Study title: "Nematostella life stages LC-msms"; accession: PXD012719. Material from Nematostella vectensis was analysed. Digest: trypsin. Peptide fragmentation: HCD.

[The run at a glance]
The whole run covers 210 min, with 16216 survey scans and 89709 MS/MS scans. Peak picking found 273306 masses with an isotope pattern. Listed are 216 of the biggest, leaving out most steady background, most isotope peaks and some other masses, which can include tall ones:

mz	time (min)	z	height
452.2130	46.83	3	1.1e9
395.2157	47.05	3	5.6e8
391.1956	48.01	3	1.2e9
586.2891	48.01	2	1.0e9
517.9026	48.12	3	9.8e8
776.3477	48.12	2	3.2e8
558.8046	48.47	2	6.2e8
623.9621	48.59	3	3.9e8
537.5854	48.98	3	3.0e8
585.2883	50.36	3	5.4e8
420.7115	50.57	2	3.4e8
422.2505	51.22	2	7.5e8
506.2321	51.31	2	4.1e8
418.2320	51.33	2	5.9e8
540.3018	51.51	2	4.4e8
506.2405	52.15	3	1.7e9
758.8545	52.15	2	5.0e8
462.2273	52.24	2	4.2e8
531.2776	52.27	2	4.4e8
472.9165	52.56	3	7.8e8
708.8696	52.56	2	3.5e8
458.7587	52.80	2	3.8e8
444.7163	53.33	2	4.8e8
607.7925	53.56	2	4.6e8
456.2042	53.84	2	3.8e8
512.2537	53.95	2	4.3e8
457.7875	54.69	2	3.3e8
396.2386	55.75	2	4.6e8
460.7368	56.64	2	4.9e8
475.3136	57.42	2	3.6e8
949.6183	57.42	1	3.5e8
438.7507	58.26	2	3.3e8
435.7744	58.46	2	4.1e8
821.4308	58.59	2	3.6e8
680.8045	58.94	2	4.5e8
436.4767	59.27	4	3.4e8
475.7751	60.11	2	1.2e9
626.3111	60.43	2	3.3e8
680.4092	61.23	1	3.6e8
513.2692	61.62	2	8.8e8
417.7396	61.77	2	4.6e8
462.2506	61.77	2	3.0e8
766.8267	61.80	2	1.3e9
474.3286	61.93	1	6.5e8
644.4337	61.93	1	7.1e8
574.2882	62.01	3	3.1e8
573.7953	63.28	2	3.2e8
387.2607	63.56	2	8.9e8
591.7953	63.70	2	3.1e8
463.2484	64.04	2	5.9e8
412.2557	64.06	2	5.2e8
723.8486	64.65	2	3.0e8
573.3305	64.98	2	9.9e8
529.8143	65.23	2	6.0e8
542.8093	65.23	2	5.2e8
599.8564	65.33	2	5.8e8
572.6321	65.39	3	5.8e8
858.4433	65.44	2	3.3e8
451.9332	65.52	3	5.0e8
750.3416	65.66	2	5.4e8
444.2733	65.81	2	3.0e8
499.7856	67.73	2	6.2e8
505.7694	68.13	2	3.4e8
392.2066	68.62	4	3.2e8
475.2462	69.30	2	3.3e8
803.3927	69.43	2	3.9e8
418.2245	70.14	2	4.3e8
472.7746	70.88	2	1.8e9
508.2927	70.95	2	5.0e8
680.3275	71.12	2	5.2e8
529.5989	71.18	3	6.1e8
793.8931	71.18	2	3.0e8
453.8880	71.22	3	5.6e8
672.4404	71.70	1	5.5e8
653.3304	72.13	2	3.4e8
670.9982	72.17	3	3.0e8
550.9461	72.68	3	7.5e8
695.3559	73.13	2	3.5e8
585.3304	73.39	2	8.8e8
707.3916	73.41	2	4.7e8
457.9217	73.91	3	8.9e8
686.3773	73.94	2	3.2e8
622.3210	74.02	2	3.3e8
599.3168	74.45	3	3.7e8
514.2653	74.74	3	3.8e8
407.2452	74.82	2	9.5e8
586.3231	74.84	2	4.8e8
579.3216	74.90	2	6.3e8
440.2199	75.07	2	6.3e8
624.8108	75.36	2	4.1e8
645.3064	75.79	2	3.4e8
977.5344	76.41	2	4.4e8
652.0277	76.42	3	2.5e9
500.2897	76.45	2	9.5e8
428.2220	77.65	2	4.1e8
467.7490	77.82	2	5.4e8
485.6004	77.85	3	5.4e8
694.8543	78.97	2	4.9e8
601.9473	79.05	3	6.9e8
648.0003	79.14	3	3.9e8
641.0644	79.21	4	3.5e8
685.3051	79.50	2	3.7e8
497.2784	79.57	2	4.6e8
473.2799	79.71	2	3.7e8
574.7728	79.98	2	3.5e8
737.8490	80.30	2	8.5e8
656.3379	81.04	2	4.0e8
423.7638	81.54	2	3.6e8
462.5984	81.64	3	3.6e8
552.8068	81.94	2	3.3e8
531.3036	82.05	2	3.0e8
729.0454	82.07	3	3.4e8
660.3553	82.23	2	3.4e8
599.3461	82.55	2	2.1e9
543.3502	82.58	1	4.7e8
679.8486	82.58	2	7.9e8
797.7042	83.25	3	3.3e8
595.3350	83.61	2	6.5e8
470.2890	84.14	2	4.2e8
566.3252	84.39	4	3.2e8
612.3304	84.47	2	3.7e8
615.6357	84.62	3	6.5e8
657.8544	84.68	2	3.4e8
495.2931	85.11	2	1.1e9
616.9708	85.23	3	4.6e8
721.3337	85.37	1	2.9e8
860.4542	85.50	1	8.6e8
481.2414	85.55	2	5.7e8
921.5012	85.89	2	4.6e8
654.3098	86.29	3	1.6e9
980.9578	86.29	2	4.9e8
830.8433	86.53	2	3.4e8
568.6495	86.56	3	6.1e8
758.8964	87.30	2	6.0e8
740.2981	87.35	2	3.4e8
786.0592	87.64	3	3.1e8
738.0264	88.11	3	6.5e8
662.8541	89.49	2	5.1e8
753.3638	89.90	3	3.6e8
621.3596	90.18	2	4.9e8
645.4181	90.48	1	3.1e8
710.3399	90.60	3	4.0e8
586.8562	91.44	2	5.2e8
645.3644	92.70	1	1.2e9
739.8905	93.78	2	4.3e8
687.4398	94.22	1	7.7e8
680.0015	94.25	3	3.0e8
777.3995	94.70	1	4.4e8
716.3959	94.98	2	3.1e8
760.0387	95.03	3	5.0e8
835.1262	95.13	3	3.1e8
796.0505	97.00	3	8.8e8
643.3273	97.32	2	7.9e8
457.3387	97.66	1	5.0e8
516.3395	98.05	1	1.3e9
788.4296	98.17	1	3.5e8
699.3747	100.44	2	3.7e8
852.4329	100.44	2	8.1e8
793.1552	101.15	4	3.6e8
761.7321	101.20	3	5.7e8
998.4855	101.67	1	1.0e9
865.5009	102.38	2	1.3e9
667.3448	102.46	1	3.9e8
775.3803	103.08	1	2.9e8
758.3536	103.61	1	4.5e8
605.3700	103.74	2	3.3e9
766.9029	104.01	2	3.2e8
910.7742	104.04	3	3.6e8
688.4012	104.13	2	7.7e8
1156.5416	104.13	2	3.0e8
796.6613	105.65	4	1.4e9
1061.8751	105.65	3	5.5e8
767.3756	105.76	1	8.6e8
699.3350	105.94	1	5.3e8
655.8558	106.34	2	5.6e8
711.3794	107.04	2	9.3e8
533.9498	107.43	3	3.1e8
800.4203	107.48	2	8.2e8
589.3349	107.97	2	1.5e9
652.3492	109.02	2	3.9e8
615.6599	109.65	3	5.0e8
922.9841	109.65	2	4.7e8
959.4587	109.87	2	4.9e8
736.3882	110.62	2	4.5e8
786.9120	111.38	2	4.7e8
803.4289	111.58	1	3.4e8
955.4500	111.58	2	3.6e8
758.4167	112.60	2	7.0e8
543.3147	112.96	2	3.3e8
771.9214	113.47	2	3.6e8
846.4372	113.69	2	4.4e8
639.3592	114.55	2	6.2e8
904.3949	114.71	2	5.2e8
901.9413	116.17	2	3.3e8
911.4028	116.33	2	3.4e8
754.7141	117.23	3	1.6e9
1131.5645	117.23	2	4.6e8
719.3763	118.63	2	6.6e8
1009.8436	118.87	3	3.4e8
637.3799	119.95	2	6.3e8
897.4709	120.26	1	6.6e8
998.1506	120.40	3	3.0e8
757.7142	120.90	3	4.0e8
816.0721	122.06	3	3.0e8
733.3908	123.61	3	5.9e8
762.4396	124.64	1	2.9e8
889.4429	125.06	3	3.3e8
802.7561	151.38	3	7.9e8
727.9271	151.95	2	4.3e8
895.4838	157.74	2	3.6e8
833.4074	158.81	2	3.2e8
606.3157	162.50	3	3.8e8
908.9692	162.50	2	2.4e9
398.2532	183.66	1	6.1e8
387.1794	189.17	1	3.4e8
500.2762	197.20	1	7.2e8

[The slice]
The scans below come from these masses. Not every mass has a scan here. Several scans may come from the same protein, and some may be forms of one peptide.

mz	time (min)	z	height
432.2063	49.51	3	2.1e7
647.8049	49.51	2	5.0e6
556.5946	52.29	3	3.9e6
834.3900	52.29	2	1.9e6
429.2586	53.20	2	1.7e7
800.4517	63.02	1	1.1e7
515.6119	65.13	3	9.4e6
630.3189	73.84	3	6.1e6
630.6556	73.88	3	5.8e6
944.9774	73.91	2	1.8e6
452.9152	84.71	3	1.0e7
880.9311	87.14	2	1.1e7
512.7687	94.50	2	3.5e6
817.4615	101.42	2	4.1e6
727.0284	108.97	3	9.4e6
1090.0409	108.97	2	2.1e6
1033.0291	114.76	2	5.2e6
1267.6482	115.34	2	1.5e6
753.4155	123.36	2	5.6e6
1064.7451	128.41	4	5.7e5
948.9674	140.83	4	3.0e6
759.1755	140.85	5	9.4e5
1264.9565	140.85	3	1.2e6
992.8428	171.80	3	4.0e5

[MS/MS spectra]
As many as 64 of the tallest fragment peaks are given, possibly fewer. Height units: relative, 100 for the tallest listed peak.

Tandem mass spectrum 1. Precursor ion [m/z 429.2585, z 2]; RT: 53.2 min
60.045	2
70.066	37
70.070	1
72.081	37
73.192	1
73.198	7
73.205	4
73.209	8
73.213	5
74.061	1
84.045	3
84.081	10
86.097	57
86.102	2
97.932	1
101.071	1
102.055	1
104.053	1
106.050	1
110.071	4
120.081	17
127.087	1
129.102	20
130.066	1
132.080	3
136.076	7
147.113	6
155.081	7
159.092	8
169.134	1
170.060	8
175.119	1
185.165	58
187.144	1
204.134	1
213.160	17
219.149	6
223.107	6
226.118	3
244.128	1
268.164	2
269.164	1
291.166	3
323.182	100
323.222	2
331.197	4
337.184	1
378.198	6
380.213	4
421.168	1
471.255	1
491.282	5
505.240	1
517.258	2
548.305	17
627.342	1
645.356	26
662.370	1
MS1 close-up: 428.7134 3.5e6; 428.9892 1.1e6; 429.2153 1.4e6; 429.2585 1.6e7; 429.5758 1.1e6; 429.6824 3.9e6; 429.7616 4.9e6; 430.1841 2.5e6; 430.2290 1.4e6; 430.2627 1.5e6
Proposed sequence: LVPGLSSGK (confident)
Source protein: carbonic anhydrase (NEMVEDRAFT_v1g170763, A7SHS9)
Explained peaks: imm. S 60.05, imm. P 70.07, imm. V 72.08, imm. K-NH3 84.08, imm. L/I 86.10, int(PG-CO) 127.09, y1-H2O 129.10, y1 147.11, int(PG) 155.08, a2 185.17, y2 204.13, b2 213.16, int(PGL) 268.16, y3 291.17, y7^2 323.18, y4 378.20, y5 491.28, y6 548.31, y7-H2O 627.34, y7 645.36

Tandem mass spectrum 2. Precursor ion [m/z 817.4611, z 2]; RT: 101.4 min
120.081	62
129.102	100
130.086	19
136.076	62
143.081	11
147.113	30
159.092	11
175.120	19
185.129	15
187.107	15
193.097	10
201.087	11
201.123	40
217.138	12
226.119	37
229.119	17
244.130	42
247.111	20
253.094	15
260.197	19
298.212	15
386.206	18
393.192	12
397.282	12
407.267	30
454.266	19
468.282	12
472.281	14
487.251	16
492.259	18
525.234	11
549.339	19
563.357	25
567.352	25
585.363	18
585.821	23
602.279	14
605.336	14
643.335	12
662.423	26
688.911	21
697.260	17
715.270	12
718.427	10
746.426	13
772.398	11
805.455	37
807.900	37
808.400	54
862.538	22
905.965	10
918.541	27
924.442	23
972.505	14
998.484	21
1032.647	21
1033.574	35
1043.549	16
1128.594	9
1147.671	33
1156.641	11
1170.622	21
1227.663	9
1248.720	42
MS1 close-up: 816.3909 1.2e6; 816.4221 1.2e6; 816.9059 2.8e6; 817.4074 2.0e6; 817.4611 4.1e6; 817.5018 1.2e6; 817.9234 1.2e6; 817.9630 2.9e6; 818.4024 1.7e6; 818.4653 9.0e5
Proposed sequence: AADKTDGLTVVGVFLK (confident)
Source protein: carbonic anhydrase (NEMVEDRAFT_v1g170763, A7SHS9)
Explained peaks: imm. F 120.08, y1-H2O 129.10, y1-NH3 130.09, b2 143.08, y1 147.11, y2 260.20, b4 386.21, y3 407.27, b5 487.25, y5 563.36, b6 602.28, y6 662.42, y13^2 688.91, y14^2 746.43, y8 862.54, b10 972.51, y10 1032.65, b12 1128.59, y11 1147.67, b13 1227.66, y12 1248.72

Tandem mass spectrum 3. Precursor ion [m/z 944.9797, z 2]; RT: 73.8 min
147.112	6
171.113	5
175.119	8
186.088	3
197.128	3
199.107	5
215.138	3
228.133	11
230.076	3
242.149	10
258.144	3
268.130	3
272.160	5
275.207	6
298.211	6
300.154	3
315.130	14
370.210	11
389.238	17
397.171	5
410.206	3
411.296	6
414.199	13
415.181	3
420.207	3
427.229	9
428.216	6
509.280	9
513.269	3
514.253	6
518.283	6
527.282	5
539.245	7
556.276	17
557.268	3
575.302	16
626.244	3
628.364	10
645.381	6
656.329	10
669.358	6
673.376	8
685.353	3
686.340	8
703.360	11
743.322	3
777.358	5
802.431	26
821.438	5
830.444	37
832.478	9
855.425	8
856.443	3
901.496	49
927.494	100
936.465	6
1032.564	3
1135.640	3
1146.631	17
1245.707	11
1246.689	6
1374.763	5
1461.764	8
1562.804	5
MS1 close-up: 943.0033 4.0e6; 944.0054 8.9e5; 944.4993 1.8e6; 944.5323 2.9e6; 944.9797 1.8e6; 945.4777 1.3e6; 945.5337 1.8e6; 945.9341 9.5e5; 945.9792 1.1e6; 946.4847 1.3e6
Proposed sequence: NDPTSEVSNLSLEEVKK (confident)
Source protein: pyridoxal 5'-phosphate synthase (glutamine hydrolyzing) (NEMVEDRAFT_v1g194582, A7SXL5)
Explained peaks: y1 147.11, b2 230.08, y2 275.21, int(PTSE) 415.18, int(PTSEV) 514.25, b6-H2O 626.24, b7 743.32, y15-H2O^2 821.44, y15^2 830.44, y7 832.48, prec-NH3^2 936.47, y10 1146.63, y11 1245.71, y12 1374.76, y13 1461.76, y14 1562.80

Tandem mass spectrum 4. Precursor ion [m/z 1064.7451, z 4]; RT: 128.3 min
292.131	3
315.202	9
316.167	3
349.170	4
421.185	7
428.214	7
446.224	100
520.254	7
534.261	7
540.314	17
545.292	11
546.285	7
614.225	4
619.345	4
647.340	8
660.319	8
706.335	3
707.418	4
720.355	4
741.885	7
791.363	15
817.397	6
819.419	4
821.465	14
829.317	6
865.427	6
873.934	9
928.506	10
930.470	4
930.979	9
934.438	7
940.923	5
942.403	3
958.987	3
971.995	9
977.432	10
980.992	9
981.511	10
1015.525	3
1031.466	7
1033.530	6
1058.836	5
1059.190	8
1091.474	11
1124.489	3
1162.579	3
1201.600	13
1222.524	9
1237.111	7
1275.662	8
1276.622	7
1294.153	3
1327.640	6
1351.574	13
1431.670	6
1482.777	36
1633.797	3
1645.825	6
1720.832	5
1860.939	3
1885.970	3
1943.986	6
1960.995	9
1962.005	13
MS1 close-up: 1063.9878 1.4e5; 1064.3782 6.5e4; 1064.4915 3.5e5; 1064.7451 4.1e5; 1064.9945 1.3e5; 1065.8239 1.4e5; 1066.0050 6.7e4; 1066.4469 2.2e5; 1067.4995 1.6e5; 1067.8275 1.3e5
Proposed sequence: VRGPSPLNPDEIQDDLLTPC[Carbamidomethyl]SPGDSGAIEMNWMDVPSDK isolated at M+3 (confident)
Source protein: vesicle-fusing ATPase (NEMVEDRAFT_v1g245819, A7SK75)
Explained peaks: y3 349.17, y4-H2O 428.21, y4 446.22, y5 545.29, int(PC[Carbamidomethyl]SPGD) 614.23, y6 660.32, b7 707.42, y7 791.36, b15^2 817.40, b8 821.47, b16-NH3^2 865.43, b16^2 873.93, b17^2 930.47, b17^2 M+1 930.98, b18-H2O^2 972.00, y8 977.43, b18^2 980.99, b10-H2O 1015.53, b10 1033.53, y9 1091.47, b11 1162.58, b22^2 1201.60, y10 1222.52, b12 1275.66, y11 1351.57, b15 1633.80, b18-NH3 1943.99, b18 1961.00, b18 M+1 1962.01

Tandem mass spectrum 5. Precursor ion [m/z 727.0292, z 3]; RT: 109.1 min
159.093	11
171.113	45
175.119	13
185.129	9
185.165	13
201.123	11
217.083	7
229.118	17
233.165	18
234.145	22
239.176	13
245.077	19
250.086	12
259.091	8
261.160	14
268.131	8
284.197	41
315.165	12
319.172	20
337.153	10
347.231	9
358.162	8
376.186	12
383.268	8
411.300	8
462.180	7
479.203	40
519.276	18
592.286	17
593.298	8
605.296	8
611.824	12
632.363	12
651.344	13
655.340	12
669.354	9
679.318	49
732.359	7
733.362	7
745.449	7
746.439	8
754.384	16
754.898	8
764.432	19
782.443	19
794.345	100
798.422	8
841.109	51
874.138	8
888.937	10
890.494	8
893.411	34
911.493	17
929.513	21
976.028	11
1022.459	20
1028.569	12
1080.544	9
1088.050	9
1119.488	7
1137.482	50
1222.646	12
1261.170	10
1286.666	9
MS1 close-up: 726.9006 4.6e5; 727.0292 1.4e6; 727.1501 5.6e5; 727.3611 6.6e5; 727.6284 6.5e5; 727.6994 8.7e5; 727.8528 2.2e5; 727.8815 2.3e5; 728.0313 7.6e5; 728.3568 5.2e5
Proposed sequence: ENKPSIIFIDEVDSLC[Carbamidomethyl]GSR (confident)
Source protein: vesicle-fusing ATPase (NEMVEDRAFT_v1g245819, A7SK75)
Explained peaks: y1 175.12, int(SI) 201.12, int(DE-CO) 217.08, int(ID) 229.12, int(IF-CO) 233.17, int(DE) 245.08, int(IF) 261.16, y3 319.17, int(IDE) 358.16, int(FID) 376.19, y4-NH3 462.18, y4 479.20, y5 592.29, b6-H2O 651.34, b6 669.35, y6 679.32, b7-H2O 764.43, b7 782.44, y7 794.35, y8 893.41, b8-H2O 911.49, b8 929.51, y9 1022.46, y10-H2O 1119.49, y10 1137.48, b11 1286.67

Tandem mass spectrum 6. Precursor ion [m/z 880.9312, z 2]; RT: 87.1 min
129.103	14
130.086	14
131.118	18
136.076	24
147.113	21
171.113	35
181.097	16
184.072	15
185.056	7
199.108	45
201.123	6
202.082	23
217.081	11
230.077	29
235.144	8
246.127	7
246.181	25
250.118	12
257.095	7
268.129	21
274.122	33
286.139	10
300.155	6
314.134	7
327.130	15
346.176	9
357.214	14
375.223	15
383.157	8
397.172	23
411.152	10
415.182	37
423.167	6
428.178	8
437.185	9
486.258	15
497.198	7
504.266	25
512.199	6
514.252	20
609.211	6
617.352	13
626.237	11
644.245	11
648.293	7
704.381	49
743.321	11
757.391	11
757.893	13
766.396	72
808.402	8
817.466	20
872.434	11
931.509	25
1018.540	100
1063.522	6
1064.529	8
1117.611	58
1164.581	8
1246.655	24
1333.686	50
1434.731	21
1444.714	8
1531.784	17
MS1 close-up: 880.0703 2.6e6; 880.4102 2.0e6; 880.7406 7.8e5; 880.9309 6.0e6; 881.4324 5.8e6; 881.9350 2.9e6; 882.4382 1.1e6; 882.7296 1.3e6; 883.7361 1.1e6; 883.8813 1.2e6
Against scan 3, this peptide measures about 128.10 Da lighter. The peaks in common include that scan's b2, b7 and y1. Shifted by that mass: scan 3's y7 to 704.38 (y6 here), y10 to 1018.54 (y9 here), y11 to 1117.61 (y10 here), y12 to 1246.66 (y11 here), y13 to 1333.69 (y12 here).
Proposed sequence: NDPTSEVSNLSLEEVK (confident)
Source protein: pyridoxal 5'-phosphate synthase (glutamine hydrolyzing) (NEMVEDRAFT_v1g194582, A7SXL5)
Explained peaks: y1-H2O 129.10, y1-NH3 130.09, y1 147.11, int(PT-CO) 171.11, int(PT-H2O) 181.10, int(PT) 199.11, int(LS) 201.12, a2 202.08, int(SE) 217.08, b2 230.08, y2 246.18, int(PTS-H2O) 268.13, int(PTS) 286.14, int(DPT) 314.13, b3 327.13, y3-H2O 357.21, y3 375.22, b4-NH3 411.15, int(PTSE) 415.18, b4 428.18, y4-H2O 486.26, b5-H2O 497.20, y4 504.27, int(PTSEV) 514.25, y5 617.35, b6-H2O 626.24, y6 704.38, b7 743.32, y14-H2O^2 757.39, y14-H2O^2 M+1 757.89, y14^2 766.40, y7 817.47, y8 931.51, y9 1018.54, y10 1117.61, y11 1246.66, y12 1333.69, y13 1434.73, y14 1531.78

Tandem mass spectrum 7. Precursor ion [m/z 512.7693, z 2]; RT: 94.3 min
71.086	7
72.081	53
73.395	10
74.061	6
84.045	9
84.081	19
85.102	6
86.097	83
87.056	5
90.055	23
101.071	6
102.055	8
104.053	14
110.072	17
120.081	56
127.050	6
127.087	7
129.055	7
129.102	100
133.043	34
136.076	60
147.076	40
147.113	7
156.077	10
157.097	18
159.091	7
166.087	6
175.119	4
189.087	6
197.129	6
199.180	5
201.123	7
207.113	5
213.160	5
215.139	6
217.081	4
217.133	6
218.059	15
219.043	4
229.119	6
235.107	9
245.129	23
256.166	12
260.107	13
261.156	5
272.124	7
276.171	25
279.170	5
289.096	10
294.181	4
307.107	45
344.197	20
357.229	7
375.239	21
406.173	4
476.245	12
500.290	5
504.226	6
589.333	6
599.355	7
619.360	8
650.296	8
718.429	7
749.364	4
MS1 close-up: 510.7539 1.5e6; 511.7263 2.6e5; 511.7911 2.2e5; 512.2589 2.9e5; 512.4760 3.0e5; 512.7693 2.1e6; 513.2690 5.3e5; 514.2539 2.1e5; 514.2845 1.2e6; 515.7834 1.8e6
Proposed sequence: FKVPFVC[Carbamidomethyl]GA (confident)
Source protein: pyridoxal 5'-phosphate synthase (glutamine hydrolyzing) (NEMVEDRAFT_v1g194582, A7SXL5)
Explained peaks: imm. V 72.08, imm. K-NH3 84.08, y1 90.06, imm. F 120.08, imm. C(cam) 133.04, y2 147.08, b2 276.17, y3-H2O 289.10, y3 307.11, int(VPF) 344.20, b3-H2O 357.23, b3 375.24, y4 406.17, int(PFVC[Carbamidomethyl]) 504.23, b5 619.36, y6 650.30, b6 718.43, y7 749.36

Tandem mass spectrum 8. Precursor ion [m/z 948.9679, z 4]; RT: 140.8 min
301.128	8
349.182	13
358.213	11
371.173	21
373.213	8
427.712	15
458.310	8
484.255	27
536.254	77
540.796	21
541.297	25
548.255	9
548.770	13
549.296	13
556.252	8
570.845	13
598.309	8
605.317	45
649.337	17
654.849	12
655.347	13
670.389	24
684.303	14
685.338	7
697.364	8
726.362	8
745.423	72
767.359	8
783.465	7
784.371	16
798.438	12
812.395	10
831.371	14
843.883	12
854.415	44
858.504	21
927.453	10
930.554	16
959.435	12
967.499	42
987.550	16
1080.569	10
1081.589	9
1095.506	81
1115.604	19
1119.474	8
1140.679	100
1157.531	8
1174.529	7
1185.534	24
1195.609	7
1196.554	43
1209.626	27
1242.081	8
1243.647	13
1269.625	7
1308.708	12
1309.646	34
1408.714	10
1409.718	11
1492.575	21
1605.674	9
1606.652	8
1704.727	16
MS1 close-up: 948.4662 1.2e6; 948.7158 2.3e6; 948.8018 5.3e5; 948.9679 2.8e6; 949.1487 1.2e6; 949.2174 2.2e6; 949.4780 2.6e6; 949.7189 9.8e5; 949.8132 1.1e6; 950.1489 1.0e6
Proposed sequence: IGHFAEAQILEVLGVDMVDESEVLTPADDANHIDK isolated at M+2 (probable)
Source protein: pyridoxal 5'-phosphate synthase (glutamine hydrolyzing) (NEMVEDRAFT_v1g194582, A7SXL5)
Explained peaks: y6^2 349.18, b8^2 427.71, b9^2 484.26, b10^2 540.80, b10^2 M+1 541.30, y10^2 548.26, b11^2 605.32, b12^2 654.85, b12^2 M+1 655.35, y6 697.36, b7 726.36, y7 812.40, b8 854.42, b9 967.50, b10 1080.57, y10 1095.51, y22^2 1185.53, y11 1196.55, b11 1209.63, y23^2 1242.08, b12 1308.71, y12 1309.65, y13 1408.71, y13 M+1 1409.72

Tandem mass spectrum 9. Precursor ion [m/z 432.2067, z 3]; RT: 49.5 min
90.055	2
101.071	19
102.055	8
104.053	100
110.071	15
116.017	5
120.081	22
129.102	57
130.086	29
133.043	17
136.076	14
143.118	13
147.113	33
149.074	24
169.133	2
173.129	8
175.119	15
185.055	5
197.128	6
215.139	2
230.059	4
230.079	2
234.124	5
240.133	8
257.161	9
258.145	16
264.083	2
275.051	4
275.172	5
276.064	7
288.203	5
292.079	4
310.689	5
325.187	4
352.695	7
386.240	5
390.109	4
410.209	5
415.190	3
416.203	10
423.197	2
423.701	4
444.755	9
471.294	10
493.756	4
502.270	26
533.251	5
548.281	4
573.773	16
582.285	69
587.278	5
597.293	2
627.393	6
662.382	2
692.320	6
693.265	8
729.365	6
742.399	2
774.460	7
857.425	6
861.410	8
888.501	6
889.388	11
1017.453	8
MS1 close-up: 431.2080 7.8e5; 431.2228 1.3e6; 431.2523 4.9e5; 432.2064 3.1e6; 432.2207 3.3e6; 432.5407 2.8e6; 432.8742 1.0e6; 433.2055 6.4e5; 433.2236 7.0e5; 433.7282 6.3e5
Proposed sequence: MC[Carbamidomethyl]DNFRPVQK (confident)
Source protein: carbonic anhydrase (NEMVEDRAFT_v1g170763, A7SHS9)
Explained peaks: imm. Q 101.07, imm. M 104.05, imm. F 120.08, y1-H2O 129.10, y1-NH3 130.09, imm. C(cam) 133.04, y1 147.11, int(PV-CO) 169.13, int(PV) 197.13, int(DN) 230.08, y2-H2O 257.16, y2-NH3 258.15, a2 264.08, y2 275.17, int(C[Carbamidomethyl]D) 276.06, b2 292.08, int(PVQ) 325.19, int(C[Carbamidomethyl]DN) 390.11, y7^2 444.76, y4 471.29, y8-NH3^2 493.76, y8^2 502.27, int(DNFR) 533.25, y9-NH3^2 573.77, y9^2 582.29, y5 627.39, y6 774.46, y7 888.50

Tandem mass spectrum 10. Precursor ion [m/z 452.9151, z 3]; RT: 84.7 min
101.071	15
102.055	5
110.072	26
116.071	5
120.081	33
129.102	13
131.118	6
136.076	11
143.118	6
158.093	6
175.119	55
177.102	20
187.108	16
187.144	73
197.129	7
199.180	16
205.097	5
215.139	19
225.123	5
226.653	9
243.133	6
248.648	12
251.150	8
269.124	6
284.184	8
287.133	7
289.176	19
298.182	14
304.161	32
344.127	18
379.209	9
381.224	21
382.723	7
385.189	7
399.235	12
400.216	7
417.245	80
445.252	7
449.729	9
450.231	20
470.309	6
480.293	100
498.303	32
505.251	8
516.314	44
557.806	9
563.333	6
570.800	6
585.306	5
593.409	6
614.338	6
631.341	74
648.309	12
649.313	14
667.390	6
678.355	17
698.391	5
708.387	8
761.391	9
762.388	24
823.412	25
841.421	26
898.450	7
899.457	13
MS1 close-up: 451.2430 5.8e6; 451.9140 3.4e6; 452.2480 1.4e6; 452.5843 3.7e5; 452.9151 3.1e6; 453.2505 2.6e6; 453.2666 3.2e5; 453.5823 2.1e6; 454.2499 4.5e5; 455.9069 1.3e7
Proposed sequence: ELRVPMDVLER (confident)
Source protein: pyridoxal 5'-phosphate synthase (glutamine hydrolyzing) (NEMVEDRAFT_v1g194582, A7SXL5)
Explained peaks: a1 102.06, y1-NH3 158.09, y1 175.12, int(VP) 197.13, a2 215.14, b2-H2O 225.12, b2 243.13, y2-NH3 287.13, b5-H2O^2 289.18, b5^2 298.18, y2 304.16, int(PMD) 344.13, b3-H2O 381.22, b3 399.24, y3-NH3 400.22, y3 417.25, a4 470.31, b4-H2O 480.29, b4 498.30, y4 516.31, y9^2 557.81, y5 631.34, b6-H2O 708.39, y6 762.39, b7-H2O 823.41, b7 841.42

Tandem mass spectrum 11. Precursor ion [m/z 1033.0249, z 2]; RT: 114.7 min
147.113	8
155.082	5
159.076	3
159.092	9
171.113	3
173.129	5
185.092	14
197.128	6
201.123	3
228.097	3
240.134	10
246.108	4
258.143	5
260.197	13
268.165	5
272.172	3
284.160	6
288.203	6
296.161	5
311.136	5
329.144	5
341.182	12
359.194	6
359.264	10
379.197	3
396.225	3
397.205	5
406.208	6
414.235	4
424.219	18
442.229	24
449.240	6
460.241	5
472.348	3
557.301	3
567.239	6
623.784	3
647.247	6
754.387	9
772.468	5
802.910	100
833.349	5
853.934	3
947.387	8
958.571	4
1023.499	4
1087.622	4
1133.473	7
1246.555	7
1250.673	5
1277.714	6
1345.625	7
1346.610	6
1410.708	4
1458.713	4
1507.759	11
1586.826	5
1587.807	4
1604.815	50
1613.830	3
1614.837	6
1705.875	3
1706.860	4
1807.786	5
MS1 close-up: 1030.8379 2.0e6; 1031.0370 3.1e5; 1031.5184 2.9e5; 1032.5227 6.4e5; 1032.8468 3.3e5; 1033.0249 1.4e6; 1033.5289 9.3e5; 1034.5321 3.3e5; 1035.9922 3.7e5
Proposed sequence: GSLTTPPC[Carbamidomethyl]YESVNWIVLK isolated at M+1 (confident)
Source protein: carbonic anhydrase (NEMVEDRAFT_v1g170763, A7SHS9)
Explained peaks: y1 147.11, imm. W 159.09, int(SL-CO) 173.13, int(SL) 201.12, b3-H2O 240.13, b3 258.14, y2 260.20, int(TPP) 296.16, b4-H2O 341.18, b4 359.19, y3 359.26, int(TTPP) 397.21, b5-H2O 442.23, b5 460.24, y4 472.35, b6 557.30, int(PPC[Carbamidomethyl]YE) 647.25, y12^2 754.39, y6 772.47, y13^2 802.91, y8 958.57, y9 1087.62, y10 1250.67, y11 1410.71, y12 1507.76, y13-H2O 1586.83, y13-NH3 1587.81, y13 1604.82, y14 1705.88

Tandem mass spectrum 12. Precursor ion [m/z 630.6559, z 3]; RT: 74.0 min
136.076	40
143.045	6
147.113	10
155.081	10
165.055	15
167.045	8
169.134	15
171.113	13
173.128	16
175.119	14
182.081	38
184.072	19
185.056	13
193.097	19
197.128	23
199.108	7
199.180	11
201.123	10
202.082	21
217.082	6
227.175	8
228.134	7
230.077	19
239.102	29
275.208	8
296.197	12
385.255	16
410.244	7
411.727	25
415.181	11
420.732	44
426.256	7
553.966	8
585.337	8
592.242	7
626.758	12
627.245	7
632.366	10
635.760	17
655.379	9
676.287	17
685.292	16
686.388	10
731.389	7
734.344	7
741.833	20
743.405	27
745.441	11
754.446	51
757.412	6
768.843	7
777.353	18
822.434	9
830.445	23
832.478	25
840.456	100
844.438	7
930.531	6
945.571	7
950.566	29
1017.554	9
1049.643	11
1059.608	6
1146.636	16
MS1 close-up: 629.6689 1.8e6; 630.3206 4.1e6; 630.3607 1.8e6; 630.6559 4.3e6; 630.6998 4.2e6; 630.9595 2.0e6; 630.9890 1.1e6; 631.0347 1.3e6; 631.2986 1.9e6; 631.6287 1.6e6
Proposed sequence: NDPTSEVSNLSLEEVKK isolated at M+1 (confident)
Source protein: pyridoxal 5'-phosphate synthase (glutamine hydrolyzing) (NEMVEDRAFT_v1g194582, A7SXL5)
Explained peaks: y1 147.11, a2 202.08, b2 230.08, y2 275.21, y15^3 553.97, y5 632.37, y13^2 731.39, y6 745.44, y15^2 830.45, y7 832.48, y8 945.57, y9 1059.61, y10 1146.64

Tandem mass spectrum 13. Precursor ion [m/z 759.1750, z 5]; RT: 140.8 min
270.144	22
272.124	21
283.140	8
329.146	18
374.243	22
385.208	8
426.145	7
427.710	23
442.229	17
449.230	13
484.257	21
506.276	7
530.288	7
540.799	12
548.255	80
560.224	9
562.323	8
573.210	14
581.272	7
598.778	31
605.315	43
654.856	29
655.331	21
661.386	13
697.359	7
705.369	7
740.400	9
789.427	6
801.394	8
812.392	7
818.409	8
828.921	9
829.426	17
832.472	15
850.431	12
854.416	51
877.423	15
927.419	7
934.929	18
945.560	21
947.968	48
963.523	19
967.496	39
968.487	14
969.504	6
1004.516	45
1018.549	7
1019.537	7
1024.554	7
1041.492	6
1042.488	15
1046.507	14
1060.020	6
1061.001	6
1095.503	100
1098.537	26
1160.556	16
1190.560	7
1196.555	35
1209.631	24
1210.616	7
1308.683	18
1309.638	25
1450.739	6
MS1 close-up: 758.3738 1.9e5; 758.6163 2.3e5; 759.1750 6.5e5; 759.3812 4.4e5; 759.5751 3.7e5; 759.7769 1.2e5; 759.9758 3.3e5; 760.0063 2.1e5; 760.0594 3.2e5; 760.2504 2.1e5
Proposed sequence: IGHFAEAQILEVLGVDMVDESEVLTPADDANHIDK isolated at M+1 (probable)
Source protein: pyridoxal 5'-phosphate synthase (glutamine hydrolyzing) (NEMVEDRAFT_v1g194582, A7SXL5)
Explained peaks: int(TPA) 270.14, int(AEA) 272.12, int(EAQ) 329.15, int(LGVD) 385.21, b8^2 427.71, int(EAQI) 442.23, b9^2 484.26, b10^2 540.80, y10^2 548.26, y11^2 598.78, b11^2 605.32, b12^2 654.86, b6 655.33, y6 697.36, b15^2 789.43, y7 812.39, b8 854.42, y16^2 877.42, y8 927.42, y17^2 934.93, b9 967.50, b19^2 1019.54, y10 1095.50, y11 1196.56, b11 1209.63, b12 1308.68, y12 1309.64

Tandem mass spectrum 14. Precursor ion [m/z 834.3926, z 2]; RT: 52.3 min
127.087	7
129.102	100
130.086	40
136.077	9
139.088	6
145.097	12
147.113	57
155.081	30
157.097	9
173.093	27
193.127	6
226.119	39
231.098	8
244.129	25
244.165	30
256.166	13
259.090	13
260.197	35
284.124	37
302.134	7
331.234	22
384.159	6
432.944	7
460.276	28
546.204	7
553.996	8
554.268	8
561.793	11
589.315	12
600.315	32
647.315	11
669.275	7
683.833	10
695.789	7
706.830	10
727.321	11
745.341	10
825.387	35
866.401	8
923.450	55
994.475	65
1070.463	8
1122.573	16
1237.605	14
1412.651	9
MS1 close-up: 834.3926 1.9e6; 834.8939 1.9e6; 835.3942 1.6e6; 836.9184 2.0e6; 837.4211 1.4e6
Proposed sequence: ATEEDKAGNYEEALK (confident)
Source protein: vesicle-fusing ATPase (NEMVEDRAFT_v1g245819, A7SK75)
Explained peaks: y1-H2O 129.10, y1-NH3 130.09, imm. Y 136.08, a2 145.10, y1 147.11, b2-H2O 155.08, b2 173.09, int(TE) 231.10, int(DK) 244.13, int(EE) 259.09, y2 260.20, b3-H2O 284.12, b3 302.13, y3 331.23, y4 460.28, b5 546.20, y10^2 561.79, y5 589.32, b12^2 669.28, y12^2 683.83, b13-H2O^2 695.79, b7-H2O 727.32, b7 745.34, prec-H2O^2 825.39, y8 923.45, y9 994.48, y10 1122.57, y11 1237.61

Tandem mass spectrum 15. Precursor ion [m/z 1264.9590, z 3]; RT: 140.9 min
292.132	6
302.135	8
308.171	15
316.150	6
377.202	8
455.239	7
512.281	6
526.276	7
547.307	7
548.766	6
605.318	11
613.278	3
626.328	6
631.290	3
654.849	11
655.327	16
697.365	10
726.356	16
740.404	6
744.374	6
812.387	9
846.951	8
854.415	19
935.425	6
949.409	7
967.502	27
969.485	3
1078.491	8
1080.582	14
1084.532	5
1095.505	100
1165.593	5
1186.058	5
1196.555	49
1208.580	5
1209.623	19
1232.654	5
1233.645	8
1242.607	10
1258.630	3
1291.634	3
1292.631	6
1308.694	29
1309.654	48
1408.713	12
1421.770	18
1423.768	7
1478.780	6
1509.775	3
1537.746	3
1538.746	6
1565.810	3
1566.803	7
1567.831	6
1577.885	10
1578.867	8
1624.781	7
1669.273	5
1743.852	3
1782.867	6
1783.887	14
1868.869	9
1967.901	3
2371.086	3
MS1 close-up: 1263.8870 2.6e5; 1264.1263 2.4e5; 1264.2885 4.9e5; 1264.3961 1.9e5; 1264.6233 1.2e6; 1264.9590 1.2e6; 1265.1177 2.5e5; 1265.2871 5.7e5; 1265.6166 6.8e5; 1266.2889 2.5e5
Proposed sequence: IGHFAEAQILEVLGVDMVDESEVLTPADDANHIDK isolated at M+2 (confident)
Source protein: pyridoxal 5'-phosphate synthase (glutamine hydrolyzing) (NEMVEDRAFT_v1g194582, A7SXL5)
Explained peaks: b3 308.17, int(SEV) 316.15, b4 455.24, y4 512.28, b5 526.28, b11^2 605.32, y5 626.33, b12^2 654.85, b6 655.33, y6 697.37, b7 726.36, y7 812.39, b16^2 846.95, b8 854.42, b9 967.50, y10-NH3 1078.49, b10 1080.58, y10 1095.51, y11 1196.56, b11 1209.62, prec-NH3^3 1258.63, y24^2 1291.63, b12 1308.69, y12 1309.65, y13 1408.71, b13 1421.77, b14 1478.78, y14 1537.75, b29-H2O^2 1538.75, b15 1577.89, y15 1624.78, y17 1868.87, y18 1967.90

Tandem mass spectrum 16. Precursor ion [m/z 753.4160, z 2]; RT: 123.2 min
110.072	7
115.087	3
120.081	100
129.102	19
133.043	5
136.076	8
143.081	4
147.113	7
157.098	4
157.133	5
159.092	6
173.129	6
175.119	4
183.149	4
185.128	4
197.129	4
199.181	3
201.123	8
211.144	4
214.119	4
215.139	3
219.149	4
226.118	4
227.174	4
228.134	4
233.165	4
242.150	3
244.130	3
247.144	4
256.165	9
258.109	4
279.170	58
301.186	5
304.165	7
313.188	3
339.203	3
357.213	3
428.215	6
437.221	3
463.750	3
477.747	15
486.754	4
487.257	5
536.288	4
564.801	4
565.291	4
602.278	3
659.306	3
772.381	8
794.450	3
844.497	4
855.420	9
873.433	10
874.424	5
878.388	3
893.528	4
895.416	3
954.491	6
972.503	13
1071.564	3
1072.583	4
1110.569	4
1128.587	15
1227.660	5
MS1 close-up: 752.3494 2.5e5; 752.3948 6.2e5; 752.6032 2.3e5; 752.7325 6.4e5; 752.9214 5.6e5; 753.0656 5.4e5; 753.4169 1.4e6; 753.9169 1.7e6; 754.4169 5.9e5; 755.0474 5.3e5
Relative to scan 2, the neutral mass is about 128.09 Da lighter. The peaks in common include that scan's b2, b5, b6, b10, b12 and b13. Moved by the same mass: that scan's b4 to 258.11 (b3 here), y3 to 279.17 (y2 here).
Proposed sequence: AADKTDGLTVVGVFL (confident)
Source protein: carbonic anhydrase (NEMVEDRAFT_v1g170763, A7SHS9)
Explained peaks: a2 115.09, imm. F 120.08, int(VG-CO) 129.10, b2 143.08, int(VG) 157.10, int(TV-CO) 173.13, int(LT-H2O) 197.13, int(TV) 201.12, int(LT) 215.14, int(VF-CO) 219.15, int(DK) 244.13, int(VF) 247.14, int(VVG) 256.17, b3 258.11, y2 279.17, int(GVF) 304.17, int(TVVG) 357.21, b9-H2O^2 428.22, b9^2 437.22, b10-H2O^2 477.75, b10^2 486.75, b5 487.26, b11^2 536.29, b12^2 564.80, b6 602.28, b7 659.31, b8 772.38, b9-H2O 855.42, b9 873.43, b10-H2O 954.49, b10 972.50, b11 1071.56, b12-H2O 1110.57, b12 1128.59, b13 1227.66

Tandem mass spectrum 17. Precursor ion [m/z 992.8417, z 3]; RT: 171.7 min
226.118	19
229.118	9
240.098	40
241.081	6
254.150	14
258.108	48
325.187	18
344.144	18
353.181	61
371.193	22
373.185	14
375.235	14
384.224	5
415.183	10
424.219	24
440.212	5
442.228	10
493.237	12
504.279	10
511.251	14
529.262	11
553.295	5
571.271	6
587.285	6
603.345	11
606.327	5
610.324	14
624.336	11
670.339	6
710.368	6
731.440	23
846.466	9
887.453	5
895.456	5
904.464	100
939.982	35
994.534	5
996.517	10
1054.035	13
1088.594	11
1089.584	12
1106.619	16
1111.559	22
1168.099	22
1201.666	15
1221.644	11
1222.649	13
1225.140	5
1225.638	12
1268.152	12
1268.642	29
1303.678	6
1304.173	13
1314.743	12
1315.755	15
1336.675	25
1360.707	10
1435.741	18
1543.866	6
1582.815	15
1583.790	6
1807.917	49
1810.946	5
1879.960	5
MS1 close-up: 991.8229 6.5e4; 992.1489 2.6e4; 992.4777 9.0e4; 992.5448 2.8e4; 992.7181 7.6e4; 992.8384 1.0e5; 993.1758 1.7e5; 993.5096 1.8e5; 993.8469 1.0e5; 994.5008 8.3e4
Proposed sequence: EQLASLLDDLAPQFVDDLFDKVESIR (confident)
Source protein: U4/U6 small nuclear ribonucleoprotein Prp3 (NEMVEDRAFT_v1g235197, A7SAL9)
Explained peaks: int(PQ) 226.12, int(LD) 229.12, b2-H2O 240.10, b2-NH3 241.08, b2 258.11, int(LDD) 344.14, b3-H2O 353.18, b3 371.19, int(PQF) 373.19, y3 375.24, int(DDLA) 415.18, b4-H2O 424.22, b4 442.23, y4 504.28, b5-H2O 511.25, b5 529.26, int(PQFVD) 587.29, y5 603.35, b6-H2O 624.34, y6 731.44, y7 846.47, y15-H2O^2 895.46, y15^2 904.46, y16^2 939.98, y17^2 996.52, y18^2 1054.04, y9-NH3 1089.58, y9 1106.62, y19^2 1111.56, y20^2 1168.10, y10 1221.64, y10 M+1 1222.65, y22^2 1268.15, y23^2 1303.68, y23^2 M+1 1304.17, y11 1336.68, y12 1435.74, y13 1582.82, y15 1807.92

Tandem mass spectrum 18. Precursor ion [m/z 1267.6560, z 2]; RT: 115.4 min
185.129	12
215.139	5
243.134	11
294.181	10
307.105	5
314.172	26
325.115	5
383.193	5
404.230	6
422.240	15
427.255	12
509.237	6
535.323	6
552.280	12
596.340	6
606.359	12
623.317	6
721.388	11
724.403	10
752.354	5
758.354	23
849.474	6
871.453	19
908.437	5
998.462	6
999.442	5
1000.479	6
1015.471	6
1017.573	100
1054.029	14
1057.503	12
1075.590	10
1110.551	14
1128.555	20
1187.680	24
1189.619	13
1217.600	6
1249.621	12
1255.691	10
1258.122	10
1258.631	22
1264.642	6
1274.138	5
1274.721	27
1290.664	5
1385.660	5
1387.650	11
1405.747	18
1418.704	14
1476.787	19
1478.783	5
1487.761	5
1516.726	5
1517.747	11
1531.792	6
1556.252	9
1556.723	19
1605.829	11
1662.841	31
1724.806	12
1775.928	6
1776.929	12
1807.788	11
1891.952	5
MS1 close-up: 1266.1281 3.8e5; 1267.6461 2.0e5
Proposed sequence: LAELSEDLGEAMSGIPAKDAIQFK isolated at M+1 (probable)
Source protein: pyridoxal 5'-phosphate synthase (glutamine hydrolyzing) (NEMVEDRAFT_v1g194582, A7SXL5)
Explained peaks: b2 185.13, int(EL-CO) 215.14, int(EL) 243.13, y2 294.18, b3 314.17, y3-H2O 404.23, y3 422.24, b4 427.26, y4 535.32, int(PAKDAI) 596.34, y5 606.36, y6 721.39, b7 758.35, y7 849.47, y9 1017.57, y20^2 1054.03, b10 1057.50, y21^2 1110.55, b11 1128.56, y11 1187.68, prec-NH3^2 1258.63, y12 1274.72, y13 1405.75, y14 1476.79, b15 1516.73, y15 1605.83, y16 1662.84, y17 1775.93, y17 M+1 1776.93

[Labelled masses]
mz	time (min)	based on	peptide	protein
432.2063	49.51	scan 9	MC[Carbamidomethyl]DNFRPVQK	carbonic anhydrase (A7SHS9)
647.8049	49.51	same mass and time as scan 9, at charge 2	MC[Carbamidomethyl]DNFRPVQK	carbonic anhydrase (A7SHS9)
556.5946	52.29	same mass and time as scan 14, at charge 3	ATEEDKAGNYEEALK	vesicle-fusing ATPase (A7SK75)
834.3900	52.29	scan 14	ATEEDKAGNYEEALK	vesicle-fusing ATPase (A7SK75)
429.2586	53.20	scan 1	LVPGLSSGK	carbonic anhydrase (A7SHS9)
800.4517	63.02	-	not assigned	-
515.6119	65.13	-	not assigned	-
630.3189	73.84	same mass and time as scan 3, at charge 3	NDPTSEVSNLSLEEVKK	pyridoxal 5'-phosphate synthase (glutamine hydrolyzing) (A7SXL5)
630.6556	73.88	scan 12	NDPTSEVSNLSLEEVKK isolated at M+1	pyridoxal 5'-phosphate synthase (glutamine hydrolyzing) (A7SXL5)
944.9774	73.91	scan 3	NDPTSEVSNLSLEEVKK	pyridoxal 5'-phosphate synthase (glutamine hydrolyzing) (A7SXL5)
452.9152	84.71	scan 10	ELRVPMDVLER	pyridoxal 5'-phosphate synthase (glutamine hydrolyzing) (A7SXL5)
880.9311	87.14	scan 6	NDPTSEVSNLSLEEVK	pyridoxal 5'-phosphate synthase (glutamine hydrolyzing) (A7SXL5)
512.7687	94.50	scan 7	FKVPFVC[Carbamidomethyl]GA	pyridoxal 5'-phosphate synthase (glutamine hydrolyzing) (A7SXL5)
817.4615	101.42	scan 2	AADKTDGLTVVGVFLK	carbonic anhydrase (A7SHS9)
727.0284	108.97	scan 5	ENKPSIIFIDEVDSLC[Carbamidomethyl]GSR	vesicle-fusing ATPase (A7SK75)
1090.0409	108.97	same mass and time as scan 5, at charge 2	ENKPSIIFIDEVDSLC[Carbamidomethyl]GSR	vesicle-fusing ATPase (A7SK75)
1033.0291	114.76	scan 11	GSLTTPPC[Carbamidomethyl]YESVNWIVLK isolated at M+1	carbonic anhydrase (A7SHS9)
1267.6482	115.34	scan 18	LAELSEDLGEAMSGIPAKDAIQFK isolated at M+1	pyridoxal 5'-phosphate synthase (glutamine hydrolyzing) (A7SXL5)
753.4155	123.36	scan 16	AADKTDGLTVVGVFL	carbonic anhydrase (A7SHS9)
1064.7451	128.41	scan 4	VRGPSPLNPDEIQDDLLTPC[Carbamidomethyl]SPGDSGAIEMNWMDVPSDK isolated at M+3	vesicle-fusing ATPase (A7SK75)
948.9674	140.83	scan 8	IGHFAEAQILEVLGVDMVDESEVLTPADDANHIDK isolated at M+2	pyridoxal 5'-phosphate synthase (glutamine hydrolyzing) (A7SXL5)
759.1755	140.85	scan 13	IGHFAEAQILEVLGVDMVDESEVLTPADDANHIDK isolated at M+1	pyridoxal 5'-phosphate synthase (glutamine hydrolyzing) (A7SXL5)
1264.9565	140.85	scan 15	IGHFAEAQILEVLGVDMVDESEVLTPADDANHIDK isolated at M+2	pyridoxal 5'-phosphate synthase (glutamine hydrolyzing) (A7SXL5)
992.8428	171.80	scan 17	EQLASLLDDLAPQFVDDLFDKVESIR	U4/U6 small nuclear ribonucleoprotein Prp3 (A7SAL9)

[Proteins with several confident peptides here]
- Scans 1, 2, 9, 11 and 16: 5 peptides of carbonic anhydrase (NEMVEDRAFT_v1g170763, A7SHS9). These scans cover residues 14-29, 65-73, 81-98 and 125-134 of its 144 residues.
- Scans 3, 6, 7, 8, 10, 12, 13, 15 and 18: 6 peptides of pyridoxal 5'-phosphate synthase (glutamine hydrolyzing) (NEMVEDRAFT_v1g194582, A7SXL5). These scans cover residues 11-27, 119-153, 156-164, 223-233 and 299-322 of its 322 residues.
- Scans 4, 5 and 14: 3 peptides of vesicle-fusing ATPase (NEMVEDRAFT_v1g245819, A7SK75). These scans cover residues 16-30, 223-241 and 363-401 of its 442 residues.